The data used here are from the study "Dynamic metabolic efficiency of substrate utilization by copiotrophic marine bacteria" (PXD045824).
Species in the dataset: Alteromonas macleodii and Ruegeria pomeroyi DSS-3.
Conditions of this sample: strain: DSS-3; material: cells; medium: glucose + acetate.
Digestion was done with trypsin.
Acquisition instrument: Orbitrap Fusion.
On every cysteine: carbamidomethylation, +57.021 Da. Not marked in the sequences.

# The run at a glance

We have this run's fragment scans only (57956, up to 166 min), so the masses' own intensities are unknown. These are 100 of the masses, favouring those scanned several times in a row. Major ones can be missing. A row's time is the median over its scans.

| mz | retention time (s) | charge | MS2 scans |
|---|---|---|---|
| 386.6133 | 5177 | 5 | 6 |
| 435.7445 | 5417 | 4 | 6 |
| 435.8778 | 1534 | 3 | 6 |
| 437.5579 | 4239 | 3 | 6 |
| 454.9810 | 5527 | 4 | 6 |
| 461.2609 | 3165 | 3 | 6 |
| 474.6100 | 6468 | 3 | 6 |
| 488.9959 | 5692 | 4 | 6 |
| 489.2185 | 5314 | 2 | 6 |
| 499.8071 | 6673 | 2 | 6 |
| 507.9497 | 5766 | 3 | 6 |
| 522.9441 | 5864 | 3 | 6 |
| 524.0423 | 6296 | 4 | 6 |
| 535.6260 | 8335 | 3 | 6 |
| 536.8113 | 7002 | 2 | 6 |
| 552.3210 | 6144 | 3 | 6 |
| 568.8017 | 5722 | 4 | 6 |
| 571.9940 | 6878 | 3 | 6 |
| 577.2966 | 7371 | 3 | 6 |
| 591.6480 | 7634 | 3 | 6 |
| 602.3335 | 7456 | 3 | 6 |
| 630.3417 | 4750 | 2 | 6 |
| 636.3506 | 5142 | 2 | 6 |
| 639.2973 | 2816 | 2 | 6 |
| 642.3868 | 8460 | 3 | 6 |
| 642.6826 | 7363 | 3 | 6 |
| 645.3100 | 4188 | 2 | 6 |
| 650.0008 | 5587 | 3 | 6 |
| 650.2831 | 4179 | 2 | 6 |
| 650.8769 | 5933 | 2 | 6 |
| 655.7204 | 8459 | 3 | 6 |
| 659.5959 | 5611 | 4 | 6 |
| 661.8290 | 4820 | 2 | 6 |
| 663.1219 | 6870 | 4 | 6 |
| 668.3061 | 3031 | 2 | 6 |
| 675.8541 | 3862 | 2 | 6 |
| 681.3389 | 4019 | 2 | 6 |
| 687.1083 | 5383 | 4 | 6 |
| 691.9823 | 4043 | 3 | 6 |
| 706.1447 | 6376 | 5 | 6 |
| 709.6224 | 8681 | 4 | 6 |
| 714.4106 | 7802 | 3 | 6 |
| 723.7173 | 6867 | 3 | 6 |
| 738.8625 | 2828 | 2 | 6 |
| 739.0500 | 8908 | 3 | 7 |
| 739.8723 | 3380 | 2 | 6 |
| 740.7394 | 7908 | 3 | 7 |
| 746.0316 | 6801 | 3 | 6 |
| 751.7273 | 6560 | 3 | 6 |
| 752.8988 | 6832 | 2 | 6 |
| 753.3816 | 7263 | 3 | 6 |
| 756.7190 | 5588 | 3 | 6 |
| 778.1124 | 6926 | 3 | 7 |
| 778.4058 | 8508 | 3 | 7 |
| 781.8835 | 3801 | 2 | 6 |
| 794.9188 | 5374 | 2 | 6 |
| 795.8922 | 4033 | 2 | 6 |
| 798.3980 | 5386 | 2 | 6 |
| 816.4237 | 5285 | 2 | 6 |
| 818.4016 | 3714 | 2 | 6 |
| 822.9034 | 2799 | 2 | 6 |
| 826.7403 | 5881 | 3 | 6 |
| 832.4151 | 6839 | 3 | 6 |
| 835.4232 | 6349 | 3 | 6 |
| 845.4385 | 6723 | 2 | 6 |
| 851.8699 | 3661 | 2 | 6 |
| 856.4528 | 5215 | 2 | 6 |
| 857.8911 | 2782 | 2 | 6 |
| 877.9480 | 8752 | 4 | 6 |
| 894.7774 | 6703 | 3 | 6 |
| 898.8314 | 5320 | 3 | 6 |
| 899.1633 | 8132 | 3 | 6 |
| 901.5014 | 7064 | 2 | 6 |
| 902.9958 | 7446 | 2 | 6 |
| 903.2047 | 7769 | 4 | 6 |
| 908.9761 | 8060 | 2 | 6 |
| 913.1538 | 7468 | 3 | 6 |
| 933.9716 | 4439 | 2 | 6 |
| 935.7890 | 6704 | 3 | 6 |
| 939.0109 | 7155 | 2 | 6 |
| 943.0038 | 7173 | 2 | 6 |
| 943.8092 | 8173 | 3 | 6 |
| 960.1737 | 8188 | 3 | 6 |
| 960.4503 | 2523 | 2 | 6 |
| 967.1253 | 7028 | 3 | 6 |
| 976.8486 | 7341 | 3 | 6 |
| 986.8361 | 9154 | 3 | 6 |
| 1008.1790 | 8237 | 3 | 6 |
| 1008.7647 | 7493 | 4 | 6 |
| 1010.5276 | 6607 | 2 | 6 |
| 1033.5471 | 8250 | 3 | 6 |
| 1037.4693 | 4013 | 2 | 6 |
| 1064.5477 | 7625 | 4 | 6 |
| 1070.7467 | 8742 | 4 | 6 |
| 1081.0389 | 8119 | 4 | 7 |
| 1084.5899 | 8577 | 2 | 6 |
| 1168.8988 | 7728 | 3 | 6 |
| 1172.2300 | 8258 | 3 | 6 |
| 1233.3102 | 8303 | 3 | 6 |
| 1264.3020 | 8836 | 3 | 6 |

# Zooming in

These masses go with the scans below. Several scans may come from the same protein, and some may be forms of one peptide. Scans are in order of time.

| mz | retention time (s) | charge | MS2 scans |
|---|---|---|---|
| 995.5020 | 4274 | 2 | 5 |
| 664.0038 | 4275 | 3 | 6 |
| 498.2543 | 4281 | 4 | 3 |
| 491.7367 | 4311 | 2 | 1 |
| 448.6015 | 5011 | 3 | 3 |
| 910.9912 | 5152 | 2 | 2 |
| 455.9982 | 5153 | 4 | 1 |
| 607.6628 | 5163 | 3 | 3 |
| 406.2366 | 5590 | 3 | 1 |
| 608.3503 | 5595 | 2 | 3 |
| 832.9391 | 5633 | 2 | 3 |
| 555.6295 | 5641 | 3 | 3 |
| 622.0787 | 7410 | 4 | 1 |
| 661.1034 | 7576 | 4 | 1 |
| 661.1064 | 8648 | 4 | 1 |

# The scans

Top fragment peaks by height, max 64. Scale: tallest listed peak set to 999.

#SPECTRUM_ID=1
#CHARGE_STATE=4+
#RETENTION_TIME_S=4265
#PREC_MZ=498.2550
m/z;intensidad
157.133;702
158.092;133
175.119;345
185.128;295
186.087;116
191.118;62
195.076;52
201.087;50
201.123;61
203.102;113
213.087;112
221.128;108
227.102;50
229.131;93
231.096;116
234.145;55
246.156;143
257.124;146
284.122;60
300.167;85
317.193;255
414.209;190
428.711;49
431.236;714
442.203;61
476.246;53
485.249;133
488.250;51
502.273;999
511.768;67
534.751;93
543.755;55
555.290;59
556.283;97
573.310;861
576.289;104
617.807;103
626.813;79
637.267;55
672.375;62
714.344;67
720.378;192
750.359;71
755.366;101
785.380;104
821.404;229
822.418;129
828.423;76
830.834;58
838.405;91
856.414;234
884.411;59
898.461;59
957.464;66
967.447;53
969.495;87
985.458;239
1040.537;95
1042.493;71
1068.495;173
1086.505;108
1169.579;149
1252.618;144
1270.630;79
Assignments: {"a2": 157.13, "y1-NH3": 158.09, "y1": 175.12, "b2": 185.13, "AN internal": 186.09, "EA internal": 201.09, "TE-CO internal": 203.10, "TE-H2O internal": 213.09, "PE internal": 227.10, "y2-NH3": 229.13, "TE internal": 231.10, "y2": 246.16, "AAN internal": 257.12, "y3-NH3": 300.17, "y3": 317.19, "y4-NH3": 414.21, "y4": 431.24, "b9-H2O 2+": 476.25, "b9 2+": 485.25, "TETR internal": 488.25, "y5": 502.27, "b10-H2O 2+": 511.77, "y6-NH3": 556.28, "y6": 573.31, "b11-H2O 2+": 576.29, "b12-H2O 2+": 626.81, "y7": 720.38, "b8": 898.46, "b9": 969.50, "b10": 1040.54, "b11": 1169.58, "b12-H2O": 1252.62, "b12": 1270.63}
Ranking:
  ALTETRPEAAETFAANAAR, 0.99

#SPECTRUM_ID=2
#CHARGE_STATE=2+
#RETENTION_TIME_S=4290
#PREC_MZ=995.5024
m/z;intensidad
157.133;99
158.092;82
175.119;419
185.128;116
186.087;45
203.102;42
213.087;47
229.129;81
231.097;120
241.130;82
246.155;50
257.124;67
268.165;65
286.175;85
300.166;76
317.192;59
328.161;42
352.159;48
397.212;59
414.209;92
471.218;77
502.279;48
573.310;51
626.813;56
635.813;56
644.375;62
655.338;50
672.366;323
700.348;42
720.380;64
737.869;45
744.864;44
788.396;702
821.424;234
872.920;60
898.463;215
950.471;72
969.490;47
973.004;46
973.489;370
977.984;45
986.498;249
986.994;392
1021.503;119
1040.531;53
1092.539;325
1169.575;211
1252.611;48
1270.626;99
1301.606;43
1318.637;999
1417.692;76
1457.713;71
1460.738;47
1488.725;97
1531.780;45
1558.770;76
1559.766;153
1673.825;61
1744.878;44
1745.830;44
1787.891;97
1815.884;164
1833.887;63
The same neutral mass as scan 1, at another charge and at about the same time. Shared peaks include scan 1's b10, b11, b12, y1, y2, y3, y6 and y7.
Assignments: {"a2": 157.13, "y1-NH3": 158.09, "y1": 175.12, "b2": 185.13, "AN internal": 186.09, "TE-CO internal": 203.10, "TE-H2O internal": 213.09, "y2-NH3": 229.13, "TE internal": 231.10, "y2": 246.16, "AAN internal": 257.12, "b3-H2O": 268.17, "b3": 286.18, "y3-NH3": 300.17, "y3": 317.19, "AANA internal": 328.16, "b4-H2O": 397.21, "y4-NH3": 414.21, "y6": 573.31, "b12-H2O 2+": 626.81, "b12 2+": 635.81, "a6": 644.38, "b6-NH3": 655.34, "b6": 672.37, "b13-H2O 2+": 700.35, "y7": 720.38, "y14 2+": 737.87, "b14 2+": 744.86, "y15 2+": 788.40, "y8": 821.42, "b17 2+": 872.92, "b8": 898.46, "y9": 950.47, "b9": 969.49, "precursor-H2O 2+": 986.50, "precursor-NH3 2+": 986.99, "y10": 1021.50, "b10": 1040.53, "y11": 1092.54, "b11": 1169.58, "b12-H2O": 1252.61, "b12": 1270.63, "y13-NH3": 1301.61, "y13": 1318.64, "b13": 1417.69, "y14-NH3": 1457.71, "a14": 1460.74, "b14": 1488.73, "a15": 1531.78, "y15-NH3": 1558.77, "b15": 1559.77, "b16": 1673.83, "a18": 1787.89, "b18": 1815.88}
Ranking:
  ALTETRPEAAETFAANAAR, 0.99

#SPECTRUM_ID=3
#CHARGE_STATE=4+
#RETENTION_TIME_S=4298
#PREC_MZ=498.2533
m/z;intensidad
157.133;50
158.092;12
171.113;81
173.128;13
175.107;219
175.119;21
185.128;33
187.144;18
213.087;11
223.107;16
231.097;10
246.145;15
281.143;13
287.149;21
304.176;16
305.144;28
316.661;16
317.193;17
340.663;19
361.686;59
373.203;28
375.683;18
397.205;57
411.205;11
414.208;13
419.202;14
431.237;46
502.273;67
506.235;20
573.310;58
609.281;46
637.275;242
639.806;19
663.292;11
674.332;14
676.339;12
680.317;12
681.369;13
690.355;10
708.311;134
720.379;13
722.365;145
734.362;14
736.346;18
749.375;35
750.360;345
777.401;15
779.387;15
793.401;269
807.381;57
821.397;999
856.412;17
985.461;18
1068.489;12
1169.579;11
The same neutral mass as scan 2, in a different charge state and at about the same time. The peaks in common include scan 2's b2, b11, y1, y3, y6 and y7.
Assignments: {"a2": 157.13, "y1-NH3": 158.09, "y1": 175.12, "b2": 185.13, "y3": 317.19, "b4-H2O": 397.21, "y4-NH3": 414.21, "y4": 431.24, "y5": 502.27, "y6": 573.31, "y7": 720.38, "y15-H2O 2+": 779.39, "b11": 1169.58}
Ranking:
  ALTETRPEAAETFAANAAR, 0.90
Probably co-isolated: FRDSMIAVG, charge 2, m/z 498.25; its peaks: y2 175.11, y3 246.15, b2 304.18, b3 419.20, b4 506.24, b5 637.28, b6 750.36, b7 821.40

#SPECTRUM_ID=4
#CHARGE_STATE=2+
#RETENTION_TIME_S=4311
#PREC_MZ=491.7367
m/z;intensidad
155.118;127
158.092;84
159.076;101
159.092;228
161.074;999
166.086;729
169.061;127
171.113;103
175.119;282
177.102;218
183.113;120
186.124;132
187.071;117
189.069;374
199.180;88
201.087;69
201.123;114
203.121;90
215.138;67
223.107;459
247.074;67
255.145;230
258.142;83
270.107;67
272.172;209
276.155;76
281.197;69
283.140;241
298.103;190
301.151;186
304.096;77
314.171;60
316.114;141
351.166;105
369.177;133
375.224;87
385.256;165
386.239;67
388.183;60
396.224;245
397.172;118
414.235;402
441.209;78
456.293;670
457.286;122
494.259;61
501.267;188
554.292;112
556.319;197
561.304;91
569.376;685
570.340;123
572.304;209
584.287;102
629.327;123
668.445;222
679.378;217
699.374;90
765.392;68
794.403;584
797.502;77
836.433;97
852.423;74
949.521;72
Assignments: {"a2": 161.07, "y1": 166.09, "b2": 189.07, "y2": 223.11, "DGK internal": 301.15, "b3": 304.10, "GKLS internal": 386.24, "DGKL internal": 414.24, "y5": 494.26, "b6-H2O": 584.29, "y7": 679.38, "y8": 794.40}
Ranking:
  GMDGKLSAGF, 0.99
Probably co-isolated: EGEVLALPR, charge 2, m/z 492.28; its peaks: y1 175.12, b2 187.07, y2 272.17, b3 316.11, y3 385.26, y4 456.29, y5 569.38, y6 668.45

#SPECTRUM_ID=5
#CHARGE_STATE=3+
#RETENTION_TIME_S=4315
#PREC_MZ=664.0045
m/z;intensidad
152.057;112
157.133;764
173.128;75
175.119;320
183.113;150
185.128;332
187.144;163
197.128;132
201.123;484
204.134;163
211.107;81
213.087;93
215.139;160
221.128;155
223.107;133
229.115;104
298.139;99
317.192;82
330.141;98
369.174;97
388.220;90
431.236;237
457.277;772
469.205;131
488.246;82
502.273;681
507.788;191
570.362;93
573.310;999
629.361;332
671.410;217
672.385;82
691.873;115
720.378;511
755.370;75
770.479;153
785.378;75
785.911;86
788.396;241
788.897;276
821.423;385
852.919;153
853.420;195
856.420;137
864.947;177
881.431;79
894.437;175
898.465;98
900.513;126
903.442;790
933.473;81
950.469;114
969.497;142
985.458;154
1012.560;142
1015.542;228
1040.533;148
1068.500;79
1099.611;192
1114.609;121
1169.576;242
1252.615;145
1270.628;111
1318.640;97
Same neutral mass as scan 1, at another charge. Recurring here: scan 1's b11, b12, y1, y3, y4, y5, y6 and y7.
Assignments: {"a2": 157.13, "y1": 175.12, "b2": 185.13, "LT-CO internal": 187.14, "LT-H2O internal": 197.13, "LT internal": 215.14, "PEA internal": 298.14, "y3": 317.19, "PEAA internal": 369.17, "y4": 431.24, "TETR internal": 488.25, "y5": 502.27, "y6": 573.31, "y7": 720.38, "y15 2+": 788.40, "y15 2+ isotope": 788.90, "y8": 821.42, "y16 2+": 852.92, "y16 2+ isotope": 853.42, "b8-NH3": 881.43, "y17-H2O 2+": 894.44, "b8": 898.47, "y17 2+": 903.44, "y9": 950.47, "b9": 969.50, "b10": 1040.53, "b11": 1169.58, "b12-H2O": 1252.62, "b12": 1270.63, "y13": 1318.64}
Ranking:
  ALTETRPEAAETFAANAAR, 0.99

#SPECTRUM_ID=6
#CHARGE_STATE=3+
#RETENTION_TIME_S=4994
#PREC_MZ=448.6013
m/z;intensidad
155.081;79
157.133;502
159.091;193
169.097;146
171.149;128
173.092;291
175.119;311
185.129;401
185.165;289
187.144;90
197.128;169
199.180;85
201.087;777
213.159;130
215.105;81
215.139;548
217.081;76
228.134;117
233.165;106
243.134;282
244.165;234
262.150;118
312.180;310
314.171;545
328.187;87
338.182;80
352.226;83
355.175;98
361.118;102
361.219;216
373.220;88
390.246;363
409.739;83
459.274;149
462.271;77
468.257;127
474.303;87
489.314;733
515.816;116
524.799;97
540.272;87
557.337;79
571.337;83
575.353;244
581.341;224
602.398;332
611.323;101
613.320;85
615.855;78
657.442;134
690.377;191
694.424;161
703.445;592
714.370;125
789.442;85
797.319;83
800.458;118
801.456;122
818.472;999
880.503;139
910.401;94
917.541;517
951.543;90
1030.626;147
Assignments: {"a2": 157.13, "AE-CO internal": 173.09, "b2": 185.13, "LV-CO internal": 185.17, "TL-CO internal": 187.14, "TL-H2O internal": 197.13, "AE internal": 201.09, "LV internal": 213.16, "TL internal": 215.14, "DT internal": 217.08, "EL internal": 243.13, "b3": 314.17, "LVD internal": 328.19, "y6 2+": 352.23, "y3-NH3": 373.22, "y3": 390.25, "y7 2+": 409.74, "y8 2+": 459.27, "y4": 489.31, "y9 2+": 515.82, "y10-H2O 2+": 571.34, "y5": 602.40, "y11 2+": 615.86, "y6": 703.45, "y7-H2O": 800.46, "y7-H2O isotope": 801.46, "y7": 818.47, "y8": 917.54, "y9": 1030.63}
Ranking:
  IAELVDTLVSRK, 0.99
Probably co-isolated: AGVAPAWLLSHPK, charge 3, m/z 449.59; its peaks: b3 228.13, y2 244.17, y4 468.26, y5 581.34, y6 694.42, y7 880.50, y8 951.54

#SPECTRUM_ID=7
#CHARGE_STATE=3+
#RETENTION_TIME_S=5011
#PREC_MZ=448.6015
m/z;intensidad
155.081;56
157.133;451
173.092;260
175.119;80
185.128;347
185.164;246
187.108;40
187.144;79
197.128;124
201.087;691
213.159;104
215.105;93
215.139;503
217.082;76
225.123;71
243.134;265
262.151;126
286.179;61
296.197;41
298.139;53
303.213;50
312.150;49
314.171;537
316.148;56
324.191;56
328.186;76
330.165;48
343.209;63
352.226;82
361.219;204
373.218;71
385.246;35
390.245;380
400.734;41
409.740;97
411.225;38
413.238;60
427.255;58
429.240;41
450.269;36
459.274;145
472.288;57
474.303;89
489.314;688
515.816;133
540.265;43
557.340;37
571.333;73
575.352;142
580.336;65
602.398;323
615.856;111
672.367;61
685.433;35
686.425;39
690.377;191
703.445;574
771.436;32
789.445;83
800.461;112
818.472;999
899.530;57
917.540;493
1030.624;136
The same precursor as scan 6 and at about the same time. Recurring here: scan 6's y6 2+, y7, y7 2+, y8, y8 2+, y9, y9 2+ and y11 2+.
Assignments: {"a2": 157.13, "AE-CO internal": 173.09, "b2": 185.13, "LV-CO internal": 185.16, "VS internal": 187.11, "TL-CO internal": 187.14, "TL-H2O internal": 197.13, "AE internal": 201.09, "LV internal": 213.16, "TL internal": 215.14, "DT internal": 217.08, "EL-H2O internal": 225.12, "EL internal": 243.13, "a3": 286.18, "VDT-H2O internal": 298.14, "y2": 303.21, "b3": 314.17, "VDT internal": 316.15, "LVD internal": 328.19, "DTL internal": 330.17, "VSR internal": 343.21, "y6 2+": 352.23, "y3-NH3": 373.22, "y3": 390.25, "y7-H2O 2+": 400.73, "y7 2+": 409.74, "AELV internal": 413.24, "b4": 427.26, "y8-H2O 2+": 450.27, "y8 2+": 459.27, "y4-NH3": 472.29, "y4": 489.31, "y9 2+": 515.82, "y10-H2O 2+": 571.33, "y10 2+": 580.34, "y5": 602.40, "y11 2+": 615.86, "y6-H2O": 685.43, "y6-NH3": 686.43, "y6": 703.45, "y7-H2O": 800.46, "y7": 818.47, "y8-H2O": 899.53, "y8": 917.54, "y9": 1030.62}
Ranking:
  IAELVDTLVSRK, 0.99

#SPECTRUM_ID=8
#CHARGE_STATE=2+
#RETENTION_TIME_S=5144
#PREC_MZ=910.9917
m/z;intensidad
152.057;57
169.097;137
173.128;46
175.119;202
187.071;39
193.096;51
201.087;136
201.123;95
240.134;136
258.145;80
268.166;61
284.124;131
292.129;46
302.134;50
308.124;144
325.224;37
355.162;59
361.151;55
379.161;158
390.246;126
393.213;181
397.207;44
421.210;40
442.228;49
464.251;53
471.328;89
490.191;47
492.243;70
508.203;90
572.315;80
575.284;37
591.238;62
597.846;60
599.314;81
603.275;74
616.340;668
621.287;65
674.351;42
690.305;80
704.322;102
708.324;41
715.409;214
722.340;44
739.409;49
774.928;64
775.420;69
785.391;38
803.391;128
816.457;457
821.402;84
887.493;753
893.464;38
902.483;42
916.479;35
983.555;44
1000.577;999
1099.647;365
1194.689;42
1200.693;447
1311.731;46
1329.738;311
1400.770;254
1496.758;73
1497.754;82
Assignments: {"a2": 173.13, "y1": 175.12, "AE internal": 201.09, "b2": 201.12, "b3-H2O": 240.13, "b3": 258.15, "AET-H2O internal": 284.12, "GYA internal": 292.13, "AET internal": 302.13, "SGY internal": 308.12, "SGYA internal": 379.16, "y3": 390.25, "a4": 393.21, "b4": 421.21, "PESK internal": 442.23, "a5": 464.25, "b5": 492.24, "y5-NH3": 599.31, "b6-H2O": 603.28, "y5": 616.34, "b6": 621.29, "b7-H2O": 704.32, "y6": 715.41, "b7": 722.34, "b8-H2O": 803.39, "y7": 816.46, "b8": 821.40, "y8": 887.49, "precursor-NH3 2+": 902.48, "b9-H2O": 916.48, "y9-NH3": 983.56, "y9": 1000.58, "y10": 1099.65, "y11": 1200.69, "y12-H2O": 1311.73, "y12": 1329.74, "y13": 1400.77}
Ranking:
  LSGYAETVLATVPESKR, 0.99

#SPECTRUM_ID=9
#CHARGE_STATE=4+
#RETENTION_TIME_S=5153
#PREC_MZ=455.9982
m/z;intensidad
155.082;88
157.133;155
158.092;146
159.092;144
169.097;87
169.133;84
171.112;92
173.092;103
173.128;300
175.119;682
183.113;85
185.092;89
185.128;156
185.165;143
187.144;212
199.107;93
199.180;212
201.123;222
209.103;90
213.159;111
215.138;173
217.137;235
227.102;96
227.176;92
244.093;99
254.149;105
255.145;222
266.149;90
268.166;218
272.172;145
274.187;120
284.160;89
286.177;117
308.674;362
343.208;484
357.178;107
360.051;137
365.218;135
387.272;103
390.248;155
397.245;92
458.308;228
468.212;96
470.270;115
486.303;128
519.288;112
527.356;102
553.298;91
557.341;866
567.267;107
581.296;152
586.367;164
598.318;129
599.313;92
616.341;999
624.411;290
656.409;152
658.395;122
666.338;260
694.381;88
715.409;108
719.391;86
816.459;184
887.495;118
Same neutral mass as scan 8, at another charge and at about the same time. Shared peaks include scan 8's b2, y1, y3, y5, y6, y7 and y8.
Assignments: {"y1-NH3": 158.09, "a2": 173.13, "y1": 175.12, "b2-H2O": 183.11, "b2": 201.12, "LAT-H2O internal": 268.17, "LAT internal": 286.18, "y5 2+": 308.67, "y3": 390.25, "y4": 519.29, "y5-NH3": 599.31, "y5": 616.34, "y6": 715.41, "y7": 816.46, "y8": 887.50}
Ranking:
  LSGYAETVLATVPESKR, 0.99
Probably co-isolated: SPVLLNGTQALVR, charge 3, m/z 456.61; its peaks: b2 185.09, y2 274.19, b3 284.16, y3 387.27, b4 397.25, y4 458.31, y5 586.37

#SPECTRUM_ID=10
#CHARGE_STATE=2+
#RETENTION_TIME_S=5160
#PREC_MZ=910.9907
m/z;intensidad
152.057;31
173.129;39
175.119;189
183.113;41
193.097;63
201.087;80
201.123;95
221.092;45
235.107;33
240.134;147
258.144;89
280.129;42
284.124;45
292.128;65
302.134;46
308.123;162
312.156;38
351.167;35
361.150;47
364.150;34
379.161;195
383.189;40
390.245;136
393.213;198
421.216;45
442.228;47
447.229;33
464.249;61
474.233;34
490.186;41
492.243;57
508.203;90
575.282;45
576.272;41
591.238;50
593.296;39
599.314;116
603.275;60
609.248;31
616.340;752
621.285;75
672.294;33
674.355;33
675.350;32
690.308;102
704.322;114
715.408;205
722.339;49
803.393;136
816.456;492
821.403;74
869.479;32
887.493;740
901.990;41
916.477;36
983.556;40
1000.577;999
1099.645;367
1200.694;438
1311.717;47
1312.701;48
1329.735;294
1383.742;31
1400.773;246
The same precursor as scan 8 and at about the same time. The peaks in common include that scan's y6, y7, y8, y9, y10, y11, y12 and y13.
Assignments: {"a2": 173.13, "y1": 175.12, "b2-H2O": 183.11, "GY-CO internal": 193.10, "AE internal": 201.09, "b2": 201.12, "GY internal": 221.09, "YA internal": 235.11, "b3-H2O": 240.13, "b3": 258.14, "AET-H2O internal": 284.12, "GYA internal": 292.13, "AET internal": 302.13, "SGY internal": 308.12, "YAE internal": 364.15, "SGYA internal": 379.16, "y3": 390.25, "PESK internal": 442.23, "a5": 464.25, "b5-H2O": 474.23, "b5": 492.24, "a6": 593.30, "y5-NH3": 599.31, "b6-H2O": 603.28, "y5": 616.34, "b6": 621.29, "b7-H2O": 704.32, "y6": 715.41, "b7": 722.34, "b8-H2O": 803.39, "y7": 816.46, "b8": 821.40, "y8-H2O": 869.48, "y8": 887.49, "precursor-H2O 2+": 901.99, "b9-H2O": 916.48, "y9-NH3": 983.56, "y9": 1000.58, "y10": 1099.65, "y11": 1200.69, "y12-H2O": 1311.72, "y12-NH3": 1312.70, "y12": 1329.74, "y13-NH3": 1383.74, "y13": 1400.77}
Ranking:
  LSGYAETVLATVPESKR, 0.99

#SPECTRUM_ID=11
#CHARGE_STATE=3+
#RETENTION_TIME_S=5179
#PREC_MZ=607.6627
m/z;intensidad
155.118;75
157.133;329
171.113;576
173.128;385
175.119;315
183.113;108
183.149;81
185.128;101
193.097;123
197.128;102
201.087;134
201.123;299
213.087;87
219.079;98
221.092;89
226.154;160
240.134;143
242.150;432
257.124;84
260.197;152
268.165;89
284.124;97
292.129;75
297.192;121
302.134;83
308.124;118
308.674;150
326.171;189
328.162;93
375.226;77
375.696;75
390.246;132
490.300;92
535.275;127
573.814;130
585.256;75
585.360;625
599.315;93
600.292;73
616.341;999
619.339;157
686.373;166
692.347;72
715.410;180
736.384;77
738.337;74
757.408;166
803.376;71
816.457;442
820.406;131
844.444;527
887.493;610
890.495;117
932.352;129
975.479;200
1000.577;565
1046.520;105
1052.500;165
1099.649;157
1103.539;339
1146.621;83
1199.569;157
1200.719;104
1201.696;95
The same neutral mass as scan 10, in a different charge state and at about the same time. The peaks in common include scan 10's y1, y3, y5, y6, y7, y8, y9 and y10.
Assignments: {"a2": 173.13, "y1": 175.12, "b2-H2O": 183.11, "b2": 201.12, "b3-H2O": 240.13, "AET-H2O internal": 284.12, "GYA internal": 292.13, "AET internal": 302.13, "SGY internal": 308.12, "y5 2+": 308.67, "VPE internal": 326.17, "y3": 390.25, "y5-NH3": 599.32, "y5": 616.34, "y6": 715.41, "y7": 816.46, "y8": 887.49, "y9": 1000.58, "y10": 1099.65}
Ranking:
  LSGYAETVLATVPESKR, 0.99
Probably co-isolated: AIGAQALFGEKYGDEVR, charge 3, m/z 608.65; its peaks: b2 185.13, b3 242.15, y6 738.34, y9 1052.50, y10 1199.57

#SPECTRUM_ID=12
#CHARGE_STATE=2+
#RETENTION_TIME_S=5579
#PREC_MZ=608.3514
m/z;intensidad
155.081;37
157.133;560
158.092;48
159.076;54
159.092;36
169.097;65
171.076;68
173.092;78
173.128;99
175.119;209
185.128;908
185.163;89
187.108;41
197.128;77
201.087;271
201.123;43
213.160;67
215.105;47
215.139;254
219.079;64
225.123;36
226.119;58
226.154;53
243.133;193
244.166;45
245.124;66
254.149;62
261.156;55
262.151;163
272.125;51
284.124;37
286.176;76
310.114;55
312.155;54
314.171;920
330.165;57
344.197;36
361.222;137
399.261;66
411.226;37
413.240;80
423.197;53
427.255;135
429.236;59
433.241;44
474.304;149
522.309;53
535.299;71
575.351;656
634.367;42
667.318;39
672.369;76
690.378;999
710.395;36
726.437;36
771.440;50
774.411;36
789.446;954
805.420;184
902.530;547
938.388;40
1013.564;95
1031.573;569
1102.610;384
Against scan 6, the neutral mass is about 128.09 Da lighter. Shared peaks include that scan's b2 and b3. Moved by the same mass: scan 6's y3 to 262.15 (y2 here), y4 to 361.22 (y3 here), y5 to 474.30 (y4 here), y6 to 575.35 (y5 here), y7 to 690.38 (y6 here).
Assignments: {"a2": 157.13, "y1-NH3": 158.09, "VS-H2O internal": 169.10, "AE-CO internal": 173.09, "y1": 175.12, "b2": 185.13, "LV-CO internal": 185.16, "VS internal": 187.11, "TL-H2O internal": 197.13, "AE internal": 201.09, "LV internal": 213.16, "TL internal": 215.14, "EL-H2O internal": 225.12, "EL internal": 243.13, "y2-NH3": 245.12, "y2": 262.15, "a3": 286.18, "DTL-H2O internal": 312.16, "b3": 314.17, "DTL internal": 330.17, "y3-NH3": 344.20, "y3": 361.22, "a4": 399.26, "AELV internal": 413.24, "b4": 427.26, "LVDT internal": 429.24, "y4": 474.30, "y5": 575.35, "y6-H2O": 672.37, "y6": 690.38, "y7-H2O": 771.44, "y7": 789.45, "y8": 902.53, "y9-H2O": 1013.56, "y9": 1031.57, "y10": 1102.61}
Ranking:
  IAELVDTLVSR, 0.99

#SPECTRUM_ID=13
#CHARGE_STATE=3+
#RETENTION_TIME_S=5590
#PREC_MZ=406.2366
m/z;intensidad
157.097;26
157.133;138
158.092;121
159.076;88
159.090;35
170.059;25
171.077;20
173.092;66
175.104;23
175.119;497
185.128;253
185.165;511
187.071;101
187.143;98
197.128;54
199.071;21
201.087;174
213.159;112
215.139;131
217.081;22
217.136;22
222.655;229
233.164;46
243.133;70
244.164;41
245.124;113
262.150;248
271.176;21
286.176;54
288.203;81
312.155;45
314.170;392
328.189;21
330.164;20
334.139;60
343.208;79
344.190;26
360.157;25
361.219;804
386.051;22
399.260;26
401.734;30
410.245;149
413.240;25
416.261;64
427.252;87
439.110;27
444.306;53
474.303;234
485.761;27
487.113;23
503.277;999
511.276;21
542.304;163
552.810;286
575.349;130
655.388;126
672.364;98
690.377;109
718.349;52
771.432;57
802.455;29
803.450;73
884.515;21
Assignments: {"a2": 157.13, "y1-NH3": 158.09, "AE-CO internal": 173.09, "y1": 175.12, "b2": 185.13, "LV-CO internal": 185.17, "TL-CO internal": 187.14, "TL-H2O internal": 197.13, "DT-H2O internal": 199.07, "AE internal": 201.09, "LV internal": 213.16, "TL internal": 215.14, "DT internal": 217.08, "EL internal": 243.13, "y2-NH3": 245.12, "y2": 262.15, "a3": 286.18, "DTL-H2O internal": 312.16, "b3": 314.17, "LVD internal": 328.19, "DTL internal": 330.16, "y3-H2O": 343.21, "y3-NH3": 344.19, "y3": 361.22, "a4": 399.26, "AELV internal": 413.24, "b4": 427.25, "y4": 474.30, "y5": 575.35, "y6-H2O": 672.36, "y6": 690.38, "y7-H2O": 771.43, "y8-H2O": 884.52}
Ranking:
  IAELVDTLVSR at M+1, 0.99

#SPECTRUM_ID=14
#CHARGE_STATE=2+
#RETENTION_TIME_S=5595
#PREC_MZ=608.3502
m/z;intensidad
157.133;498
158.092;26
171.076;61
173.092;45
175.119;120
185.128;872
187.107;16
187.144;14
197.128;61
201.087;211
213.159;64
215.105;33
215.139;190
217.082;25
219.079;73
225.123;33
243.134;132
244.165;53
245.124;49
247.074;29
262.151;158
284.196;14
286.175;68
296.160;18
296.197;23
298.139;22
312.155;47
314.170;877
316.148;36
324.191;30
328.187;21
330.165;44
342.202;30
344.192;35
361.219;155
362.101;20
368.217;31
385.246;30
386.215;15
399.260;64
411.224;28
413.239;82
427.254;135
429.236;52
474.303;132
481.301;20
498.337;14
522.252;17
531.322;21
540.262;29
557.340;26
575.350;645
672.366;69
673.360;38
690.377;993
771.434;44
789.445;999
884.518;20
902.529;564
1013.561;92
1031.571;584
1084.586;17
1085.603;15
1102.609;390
The same precursor as scan 12 and at about the same time. Shared peaks include that scan's y3, y4, y5, y6, y7, y8, y9 and y10.
Assignments: {"a2": 157.13, "y1-NH3": 158.09, "AE-CO internal": 173.09, "y1": 175.12, "b2": 185.13, "VS internal": 187.11, "TL-CO internal": 187.14, "TL-H2O internal": 197.13, "AE internal": 201.09, "LV internal": 213.16, "TL internal": 215.14, "DT internal": 217.08, "EL-H2O internal": 225.12, "EL internal": 243.13, "y2-NH3": 245.12, "y2": 262.15, "a3": 286.18, "b3-H2O": 296.16, "VDT-H2O internal": 298.14, "DTL-H2O internal": 312.16, "b3": 314.17, "VDT internal": 316.15, "ELV-H2O internal": 324.19, "LVD internal": 328.19, "DTL internal": 330.17, "ELV internal": 342.20, "y3-NH3": 344.19, "y3": 361.22, "a4": 399.26, "AELV internal": 413.24, "b4": 427.25, "LVDT internal": 429.24, "y4": 474.30, "y5-H2O": 557.34, "y5": 575.35, "y6-H2O": 672.37, "y6": 690.38, "y7-H2O": 771.43, "y7": 789.45, "y8-H2O": 884.52, "y8": 902.53, "y9-H2O": 1013.56, "y9": 1031.57, "y10": 1102.61}
Ranking:
  IAELVDTLVSR, 0.99

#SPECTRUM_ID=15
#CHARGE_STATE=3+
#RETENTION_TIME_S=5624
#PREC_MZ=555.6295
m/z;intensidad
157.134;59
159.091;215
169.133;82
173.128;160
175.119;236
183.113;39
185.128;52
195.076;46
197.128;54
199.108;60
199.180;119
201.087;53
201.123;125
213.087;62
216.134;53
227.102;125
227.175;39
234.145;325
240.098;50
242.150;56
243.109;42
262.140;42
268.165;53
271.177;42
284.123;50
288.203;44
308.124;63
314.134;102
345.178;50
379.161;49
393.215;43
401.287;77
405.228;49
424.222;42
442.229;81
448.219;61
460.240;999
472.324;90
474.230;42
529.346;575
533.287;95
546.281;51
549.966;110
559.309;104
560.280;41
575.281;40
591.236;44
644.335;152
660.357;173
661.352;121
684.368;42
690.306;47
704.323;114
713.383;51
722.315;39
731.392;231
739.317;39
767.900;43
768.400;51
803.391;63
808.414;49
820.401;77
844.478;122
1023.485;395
Against scan 9, this peptide measures about 156.10 Da lighter. Shared peaks include that scan's b2. Moved by the same mass: scan 9's y3 to 234.15 (y2 here), y5 to 460.24 (y4 here), y6 to 559.31 (y5 here), y7 to 660.36 (y6 here), y8 to 731.39 (y7 here).
Assignments: {"LA-CO internal": 157.13, "VP-CO internal": 169.13, "a2": 173.13, "b2-H2O": 183.11, "LA internal": 185.13, "VP internal": 197.13, "PE-CO internal": 199.11, "AE internal": 201.09, "b2": 201.12, "y2-H2O": 216.13, "PE internal": 227.10, "y2": 234.15, "SGY internal": 308.12, "PES internal": 314.13, "y3-H2O": 345.18, "SGYA internal": 379.16, "y4-H2O": 442.23, "y4": 460.24, "b5-H2O": 474.23, "y5": 559.31, "y6": 660.36, "b7-H2O": 704.32, "y7-H2O": 713.38, "y7": 731.39, "b8-H2O": 803.39, "y8": 844.48}
Ranking:
  LSGYAETVLATVPESK, 0.90

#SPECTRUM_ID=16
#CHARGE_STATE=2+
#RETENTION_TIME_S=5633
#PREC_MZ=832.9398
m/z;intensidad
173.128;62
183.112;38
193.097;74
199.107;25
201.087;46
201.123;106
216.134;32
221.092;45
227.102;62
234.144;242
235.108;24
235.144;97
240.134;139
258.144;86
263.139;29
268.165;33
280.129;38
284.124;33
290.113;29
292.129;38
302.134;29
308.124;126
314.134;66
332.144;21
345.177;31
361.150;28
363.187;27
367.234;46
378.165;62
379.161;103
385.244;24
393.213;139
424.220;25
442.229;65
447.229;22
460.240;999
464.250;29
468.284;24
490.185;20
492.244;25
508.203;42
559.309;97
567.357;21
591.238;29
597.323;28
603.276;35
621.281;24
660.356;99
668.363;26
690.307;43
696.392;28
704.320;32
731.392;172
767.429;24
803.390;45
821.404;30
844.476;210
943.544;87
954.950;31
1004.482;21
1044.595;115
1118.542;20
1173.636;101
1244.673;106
The same neutral mass as scan 15, in a different charge state and at about the same time. The peaks in common include that scan's b2, y2, y4, y5, y6, y7 and y8.
Assignments: {"a2": 173.13, "b2-H2O": 183.11, "GY-CO internal": 193.10, "PE-CO internal": 199.11, "AE internal": 201.09, "b2": 201.12, "y2-H2O": 216.13, "GY internal": 221.09, "PE internal": 227.10, "y2": 234.14, "YA internal": 235.11, "b3-H2O": 240.13, "b3": 258.14, "AET-H2O internal": 284.12, "SGY-H2O internal": 290.11, "GYA internal": 292.13, "AET internal": 302.13, "SGY internal": 308.12, "PES internal": 314.13, "y3-H2O": 345.18, "y3": 363.19, "SGYA internal": 379.16, "TVLA internal": 385.24, "y4-H2O": 442.23, "y4": 460.24, "a5": 464.25, "b5": 492.24, "y5": 559.31, "b6-H2O": 603.28, "b6": 621.28, "y6": 660.36, "b7-H2O": 704.32, "y7": 731.39, "b8-H2O": 803.39, "b8": 821.40, "y8": 844.48, "y9": 943.54, "y10": 1044.60, "y11": 1173.64, "y12": 1244.67}
Ranking:
  LSGYAETVLATVPESK, 0.99

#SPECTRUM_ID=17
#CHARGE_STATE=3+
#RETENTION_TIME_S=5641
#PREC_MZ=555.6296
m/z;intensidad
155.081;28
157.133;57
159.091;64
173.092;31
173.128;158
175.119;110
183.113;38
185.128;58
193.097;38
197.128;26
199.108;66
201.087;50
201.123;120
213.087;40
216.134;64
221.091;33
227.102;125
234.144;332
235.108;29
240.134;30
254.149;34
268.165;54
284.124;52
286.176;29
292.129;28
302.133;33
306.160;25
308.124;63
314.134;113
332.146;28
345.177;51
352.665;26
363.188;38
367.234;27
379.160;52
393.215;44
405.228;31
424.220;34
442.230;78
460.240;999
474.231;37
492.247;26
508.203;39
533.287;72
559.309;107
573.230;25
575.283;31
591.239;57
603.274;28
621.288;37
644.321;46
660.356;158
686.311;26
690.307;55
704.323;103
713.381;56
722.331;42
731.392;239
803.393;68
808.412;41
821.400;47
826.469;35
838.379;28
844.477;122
Same precursor as scan 15 and at about the same time. Recurring here: scan 15's b2, y2, y4, y5, y6, y7 and y8.
Assignments: {"LA-CO internal": 157.13, "y3-H2O 2+": 173.09, "a2": 173.13, "b2-H2O": 183.11, "LA internal": 185.13, "GY-CO internal": 193.10, "VP internal": 197.13, "PE-CO internal": 199.11, "AE internal": 201.09, "b2": 201.12, "y2-H2O": 216.13, "GY internal": 221.09, "PE internal": 227.10, "y2": 234.14, "YA internal": 235.11, "b3-H2O": 240.13, "LAT-H2O internal": 268.17, "AET-H2O internal": 284.12, "LAT internal": 286.18, "GYA internal": 292.13, "AET internal": 302.13, "SGY internal": 308.12, "PES internal": 314.13, "y3-H2O": 345.18, "y3": 363.19, "SGYA internal": 379.16, "y4-H2O": 442.23, "y4": 460.24, "b5-H2O": 474.23, "b5": 492.25, "y5": 559.31, "b6-H2O": 603.27, "b6": 621.29, "y6": 660.36, "b7-H2O": 704.32, "y7-H2O": 713.38, "b7": 722.33, "y7": 731.39, "b8-H2O": 803.39, "b8": 821.40, "y8-H2O": 826.47, "y8": 844.48}
Ranking:
  LSGYAETVLATVPESK, 0.99

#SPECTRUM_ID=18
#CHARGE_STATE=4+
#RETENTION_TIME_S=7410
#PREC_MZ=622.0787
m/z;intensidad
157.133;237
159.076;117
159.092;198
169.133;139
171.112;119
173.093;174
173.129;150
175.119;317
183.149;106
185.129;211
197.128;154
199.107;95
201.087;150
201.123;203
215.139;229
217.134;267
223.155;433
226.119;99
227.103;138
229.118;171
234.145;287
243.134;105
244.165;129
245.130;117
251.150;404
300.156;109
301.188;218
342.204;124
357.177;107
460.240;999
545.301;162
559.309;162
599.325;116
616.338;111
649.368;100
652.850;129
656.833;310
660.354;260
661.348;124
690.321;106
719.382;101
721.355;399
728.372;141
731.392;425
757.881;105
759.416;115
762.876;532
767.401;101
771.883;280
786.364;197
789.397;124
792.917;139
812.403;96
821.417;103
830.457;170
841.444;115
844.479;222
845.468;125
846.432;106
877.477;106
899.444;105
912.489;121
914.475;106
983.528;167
Compared with scan 17, this peptide measures about 820.42 Da heavier. Shared peaks include that scan's y2, y4, y5, y6, y7 and y8.
Assignments: {"IA-CO internal": 157.13, "VP-CO internal": 169.13, "y3-H2O 2+": 173.09, "LS-CO internal": 173.13, "IA internal": 185.13, "VP internal": 197.13, "PE-CO internal": 199.11, "AE internal": 201.09, "LS internal": 201.12, "a2": 223.16, "PE internal": 227.10, "DL internal": 229.12, "y2": 234.15, "b2": 251.15, "IAD internal": 300.16, "y4": 460.24, "y5": 559.31, "b12 2+": 656.83, "y6": 660.35, "b13 2+": 721.36, "y7": 731.39, "b14-H2O 2+": 762.88, "y15-H2O 2+": 767.40, "b14 2+": 771.88, "b15-H2O 2+": 812.40, "b7": 821.42, "y8": 844.48}
Ranking:
  HIADLDRLSGYAETVLATVPESK, 0.99
Probably co-isolated: SGPVKDSDIEQDLLAALETHSVR, charge 4, m/z 620.82; its peaks: y1 175.12, y5 599.33, y6 728.37, b8 786.36, b9 899.44, y8 912.49, y9 983.53

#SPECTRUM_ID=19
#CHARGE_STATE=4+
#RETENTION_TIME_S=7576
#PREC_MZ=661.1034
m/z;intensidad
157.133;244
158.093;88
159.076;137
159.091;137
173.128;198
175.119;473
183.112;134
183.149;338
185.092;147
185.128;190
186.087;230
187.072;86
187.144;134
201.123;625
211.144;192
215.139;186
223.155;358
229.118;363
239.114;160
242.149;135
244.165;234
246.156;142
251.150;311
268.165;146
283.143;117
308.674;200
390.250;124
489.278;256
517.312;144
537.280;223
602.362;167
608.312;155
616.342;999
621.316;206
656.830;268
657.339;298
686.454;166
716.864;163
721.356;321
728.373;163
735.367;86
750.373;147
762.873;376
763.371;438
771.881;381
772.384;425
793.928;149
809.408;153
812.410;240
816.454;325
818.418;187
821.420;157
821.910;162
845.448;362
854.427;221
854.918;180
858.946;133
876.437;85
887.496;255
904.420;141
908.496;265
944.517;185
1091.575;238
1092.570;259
Relative to scan 18, the neutral mass is about 156.10 Da heavier. Recurring here: that scan's b2, b7, b12 2+, b13 2+ and b14 2+. Shifted by that mass: scan 18's y2 to 390.25 (y3 here), y4 to 616.34 (y5 here), y6 to 816.45 (y7 here), y7 to 887.50 (y8 here).
Assignments: {"y1-NH3": 158.09, "y1": 175.12, "a2": 223.16, "b2": 251.15, "y5 2+": 308.67, "y3": 390.25, "y5": 616.34, "b11 2+": 621.32, "b12 2+": 656.83, "b13 2+": 721.36, "b14-H2O 2+": 762.87, "b14-NH3 2+": 763.37, "b14 2+": 771.88, "b14 2+ isotope": 772.38, "b15-H2O 2+": 812.41, "y7": 816.45, "b7": 821.42, "y16-H2O 2+": 845.45, "y8": 887.50}
Ranking:
  HIADLDRLSGYAETVLATVPESKR, 0.90

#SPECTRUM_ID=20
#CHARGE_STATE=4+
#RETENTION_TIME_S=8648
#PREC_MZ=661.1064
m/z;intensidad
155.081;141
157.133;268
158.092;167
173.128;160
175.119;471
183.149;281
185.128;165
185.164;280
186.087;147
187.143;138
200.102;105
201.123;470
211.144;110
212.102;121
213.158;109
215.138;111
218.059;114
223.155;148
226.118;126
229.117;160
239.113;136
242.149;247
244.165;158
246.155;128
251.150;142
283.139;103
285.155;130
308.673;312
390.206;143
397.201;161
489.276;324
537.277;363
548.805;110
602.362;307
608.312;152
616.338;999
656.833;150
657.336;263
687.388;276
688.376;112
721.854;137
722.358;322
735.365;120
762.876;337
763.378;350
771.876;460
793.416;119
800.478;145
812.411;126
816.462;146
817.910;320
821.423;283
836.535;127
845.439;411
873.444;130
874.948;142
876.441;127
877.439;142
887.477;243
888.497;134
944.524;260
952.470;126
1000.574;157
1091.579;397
Same precursor as scan 19, but 18 min later. Recurring here: that scan's b2, b7, b12 2+, b14 2+, y1, y5, y5 2+ and y7.
Assignments: {"y1-NH3": 158.09, "y1": 175.12, "a2": 223.16, "b2": 251.15, "y5 2+": 308.67, "y5": 616.34, "b12 2+": 656.83, "b14-H2O 2+": 762.88, "b14-H2O 2+ isotope": 763.38, "b14 2+": 771.88, "b15-H2O 2+": 812.41, "y7": 816.46, "b7": 821.42, "y16-H2O 2+": 845.44, "y9": 1000.57}
Ranking:
  HIADLDRLSGYAETVLATVPESKR, 0.90

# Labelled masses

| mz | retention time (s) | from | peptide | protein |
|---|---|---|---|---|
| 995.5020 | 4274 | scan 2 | ALTETRPEAAETFAANAAR | sitA |
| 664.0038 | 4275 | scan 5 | ALTETRPEAAETFAANAAR | sitA |
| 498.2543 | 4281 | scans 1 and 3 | ALTETRPEAAETFAANAAR | sitA |
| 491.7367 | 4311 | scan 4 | GMDGKLSAGF | sitA |
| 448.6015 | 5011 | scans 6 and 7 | IAELVDTLVSRK | sitA |
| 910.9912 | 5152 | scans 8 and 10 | LSGYAETVLATVPESKR | sitA |
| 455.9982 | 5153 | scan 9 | LSGYAETVLATVPESKR | sitA |
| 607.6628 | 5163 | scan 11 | LSGYAETVLATVPESKR | sitA |
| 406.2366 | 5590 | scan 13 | IAELVDTLVSR at M+1 | sitA |
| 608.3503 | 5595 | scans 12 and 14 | IAELVDTLVSR | sitA |
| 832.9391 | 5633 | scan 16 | LSGYAETVLATVPESK | sitA |
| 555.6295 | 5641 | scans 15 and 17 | LSGYAETVLATVPESK | sitA |
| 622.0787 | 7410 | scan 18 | HIADLDRLSGYAETVLATVPESK | sitA |
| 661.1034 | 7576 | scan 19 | HIADLDRLSGYAETVLATVPESKR | sitA |
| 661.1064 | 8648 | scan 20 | HIADLDRLSGYAETVLATVPESKR | sitA |

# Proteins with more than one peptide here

- Scans 1, 2, 3, 4, 5, 6, 7, 8, 9, 10, 11, 12, 13, 14, 15, 16, 17, 18, 19 and 20: 8 peptides of Manganese ABC transporter, periplasmic protein (sitA, Q5LN46). These scans cover residues 145-187, 224-235 and 308-317 of its 317 residues.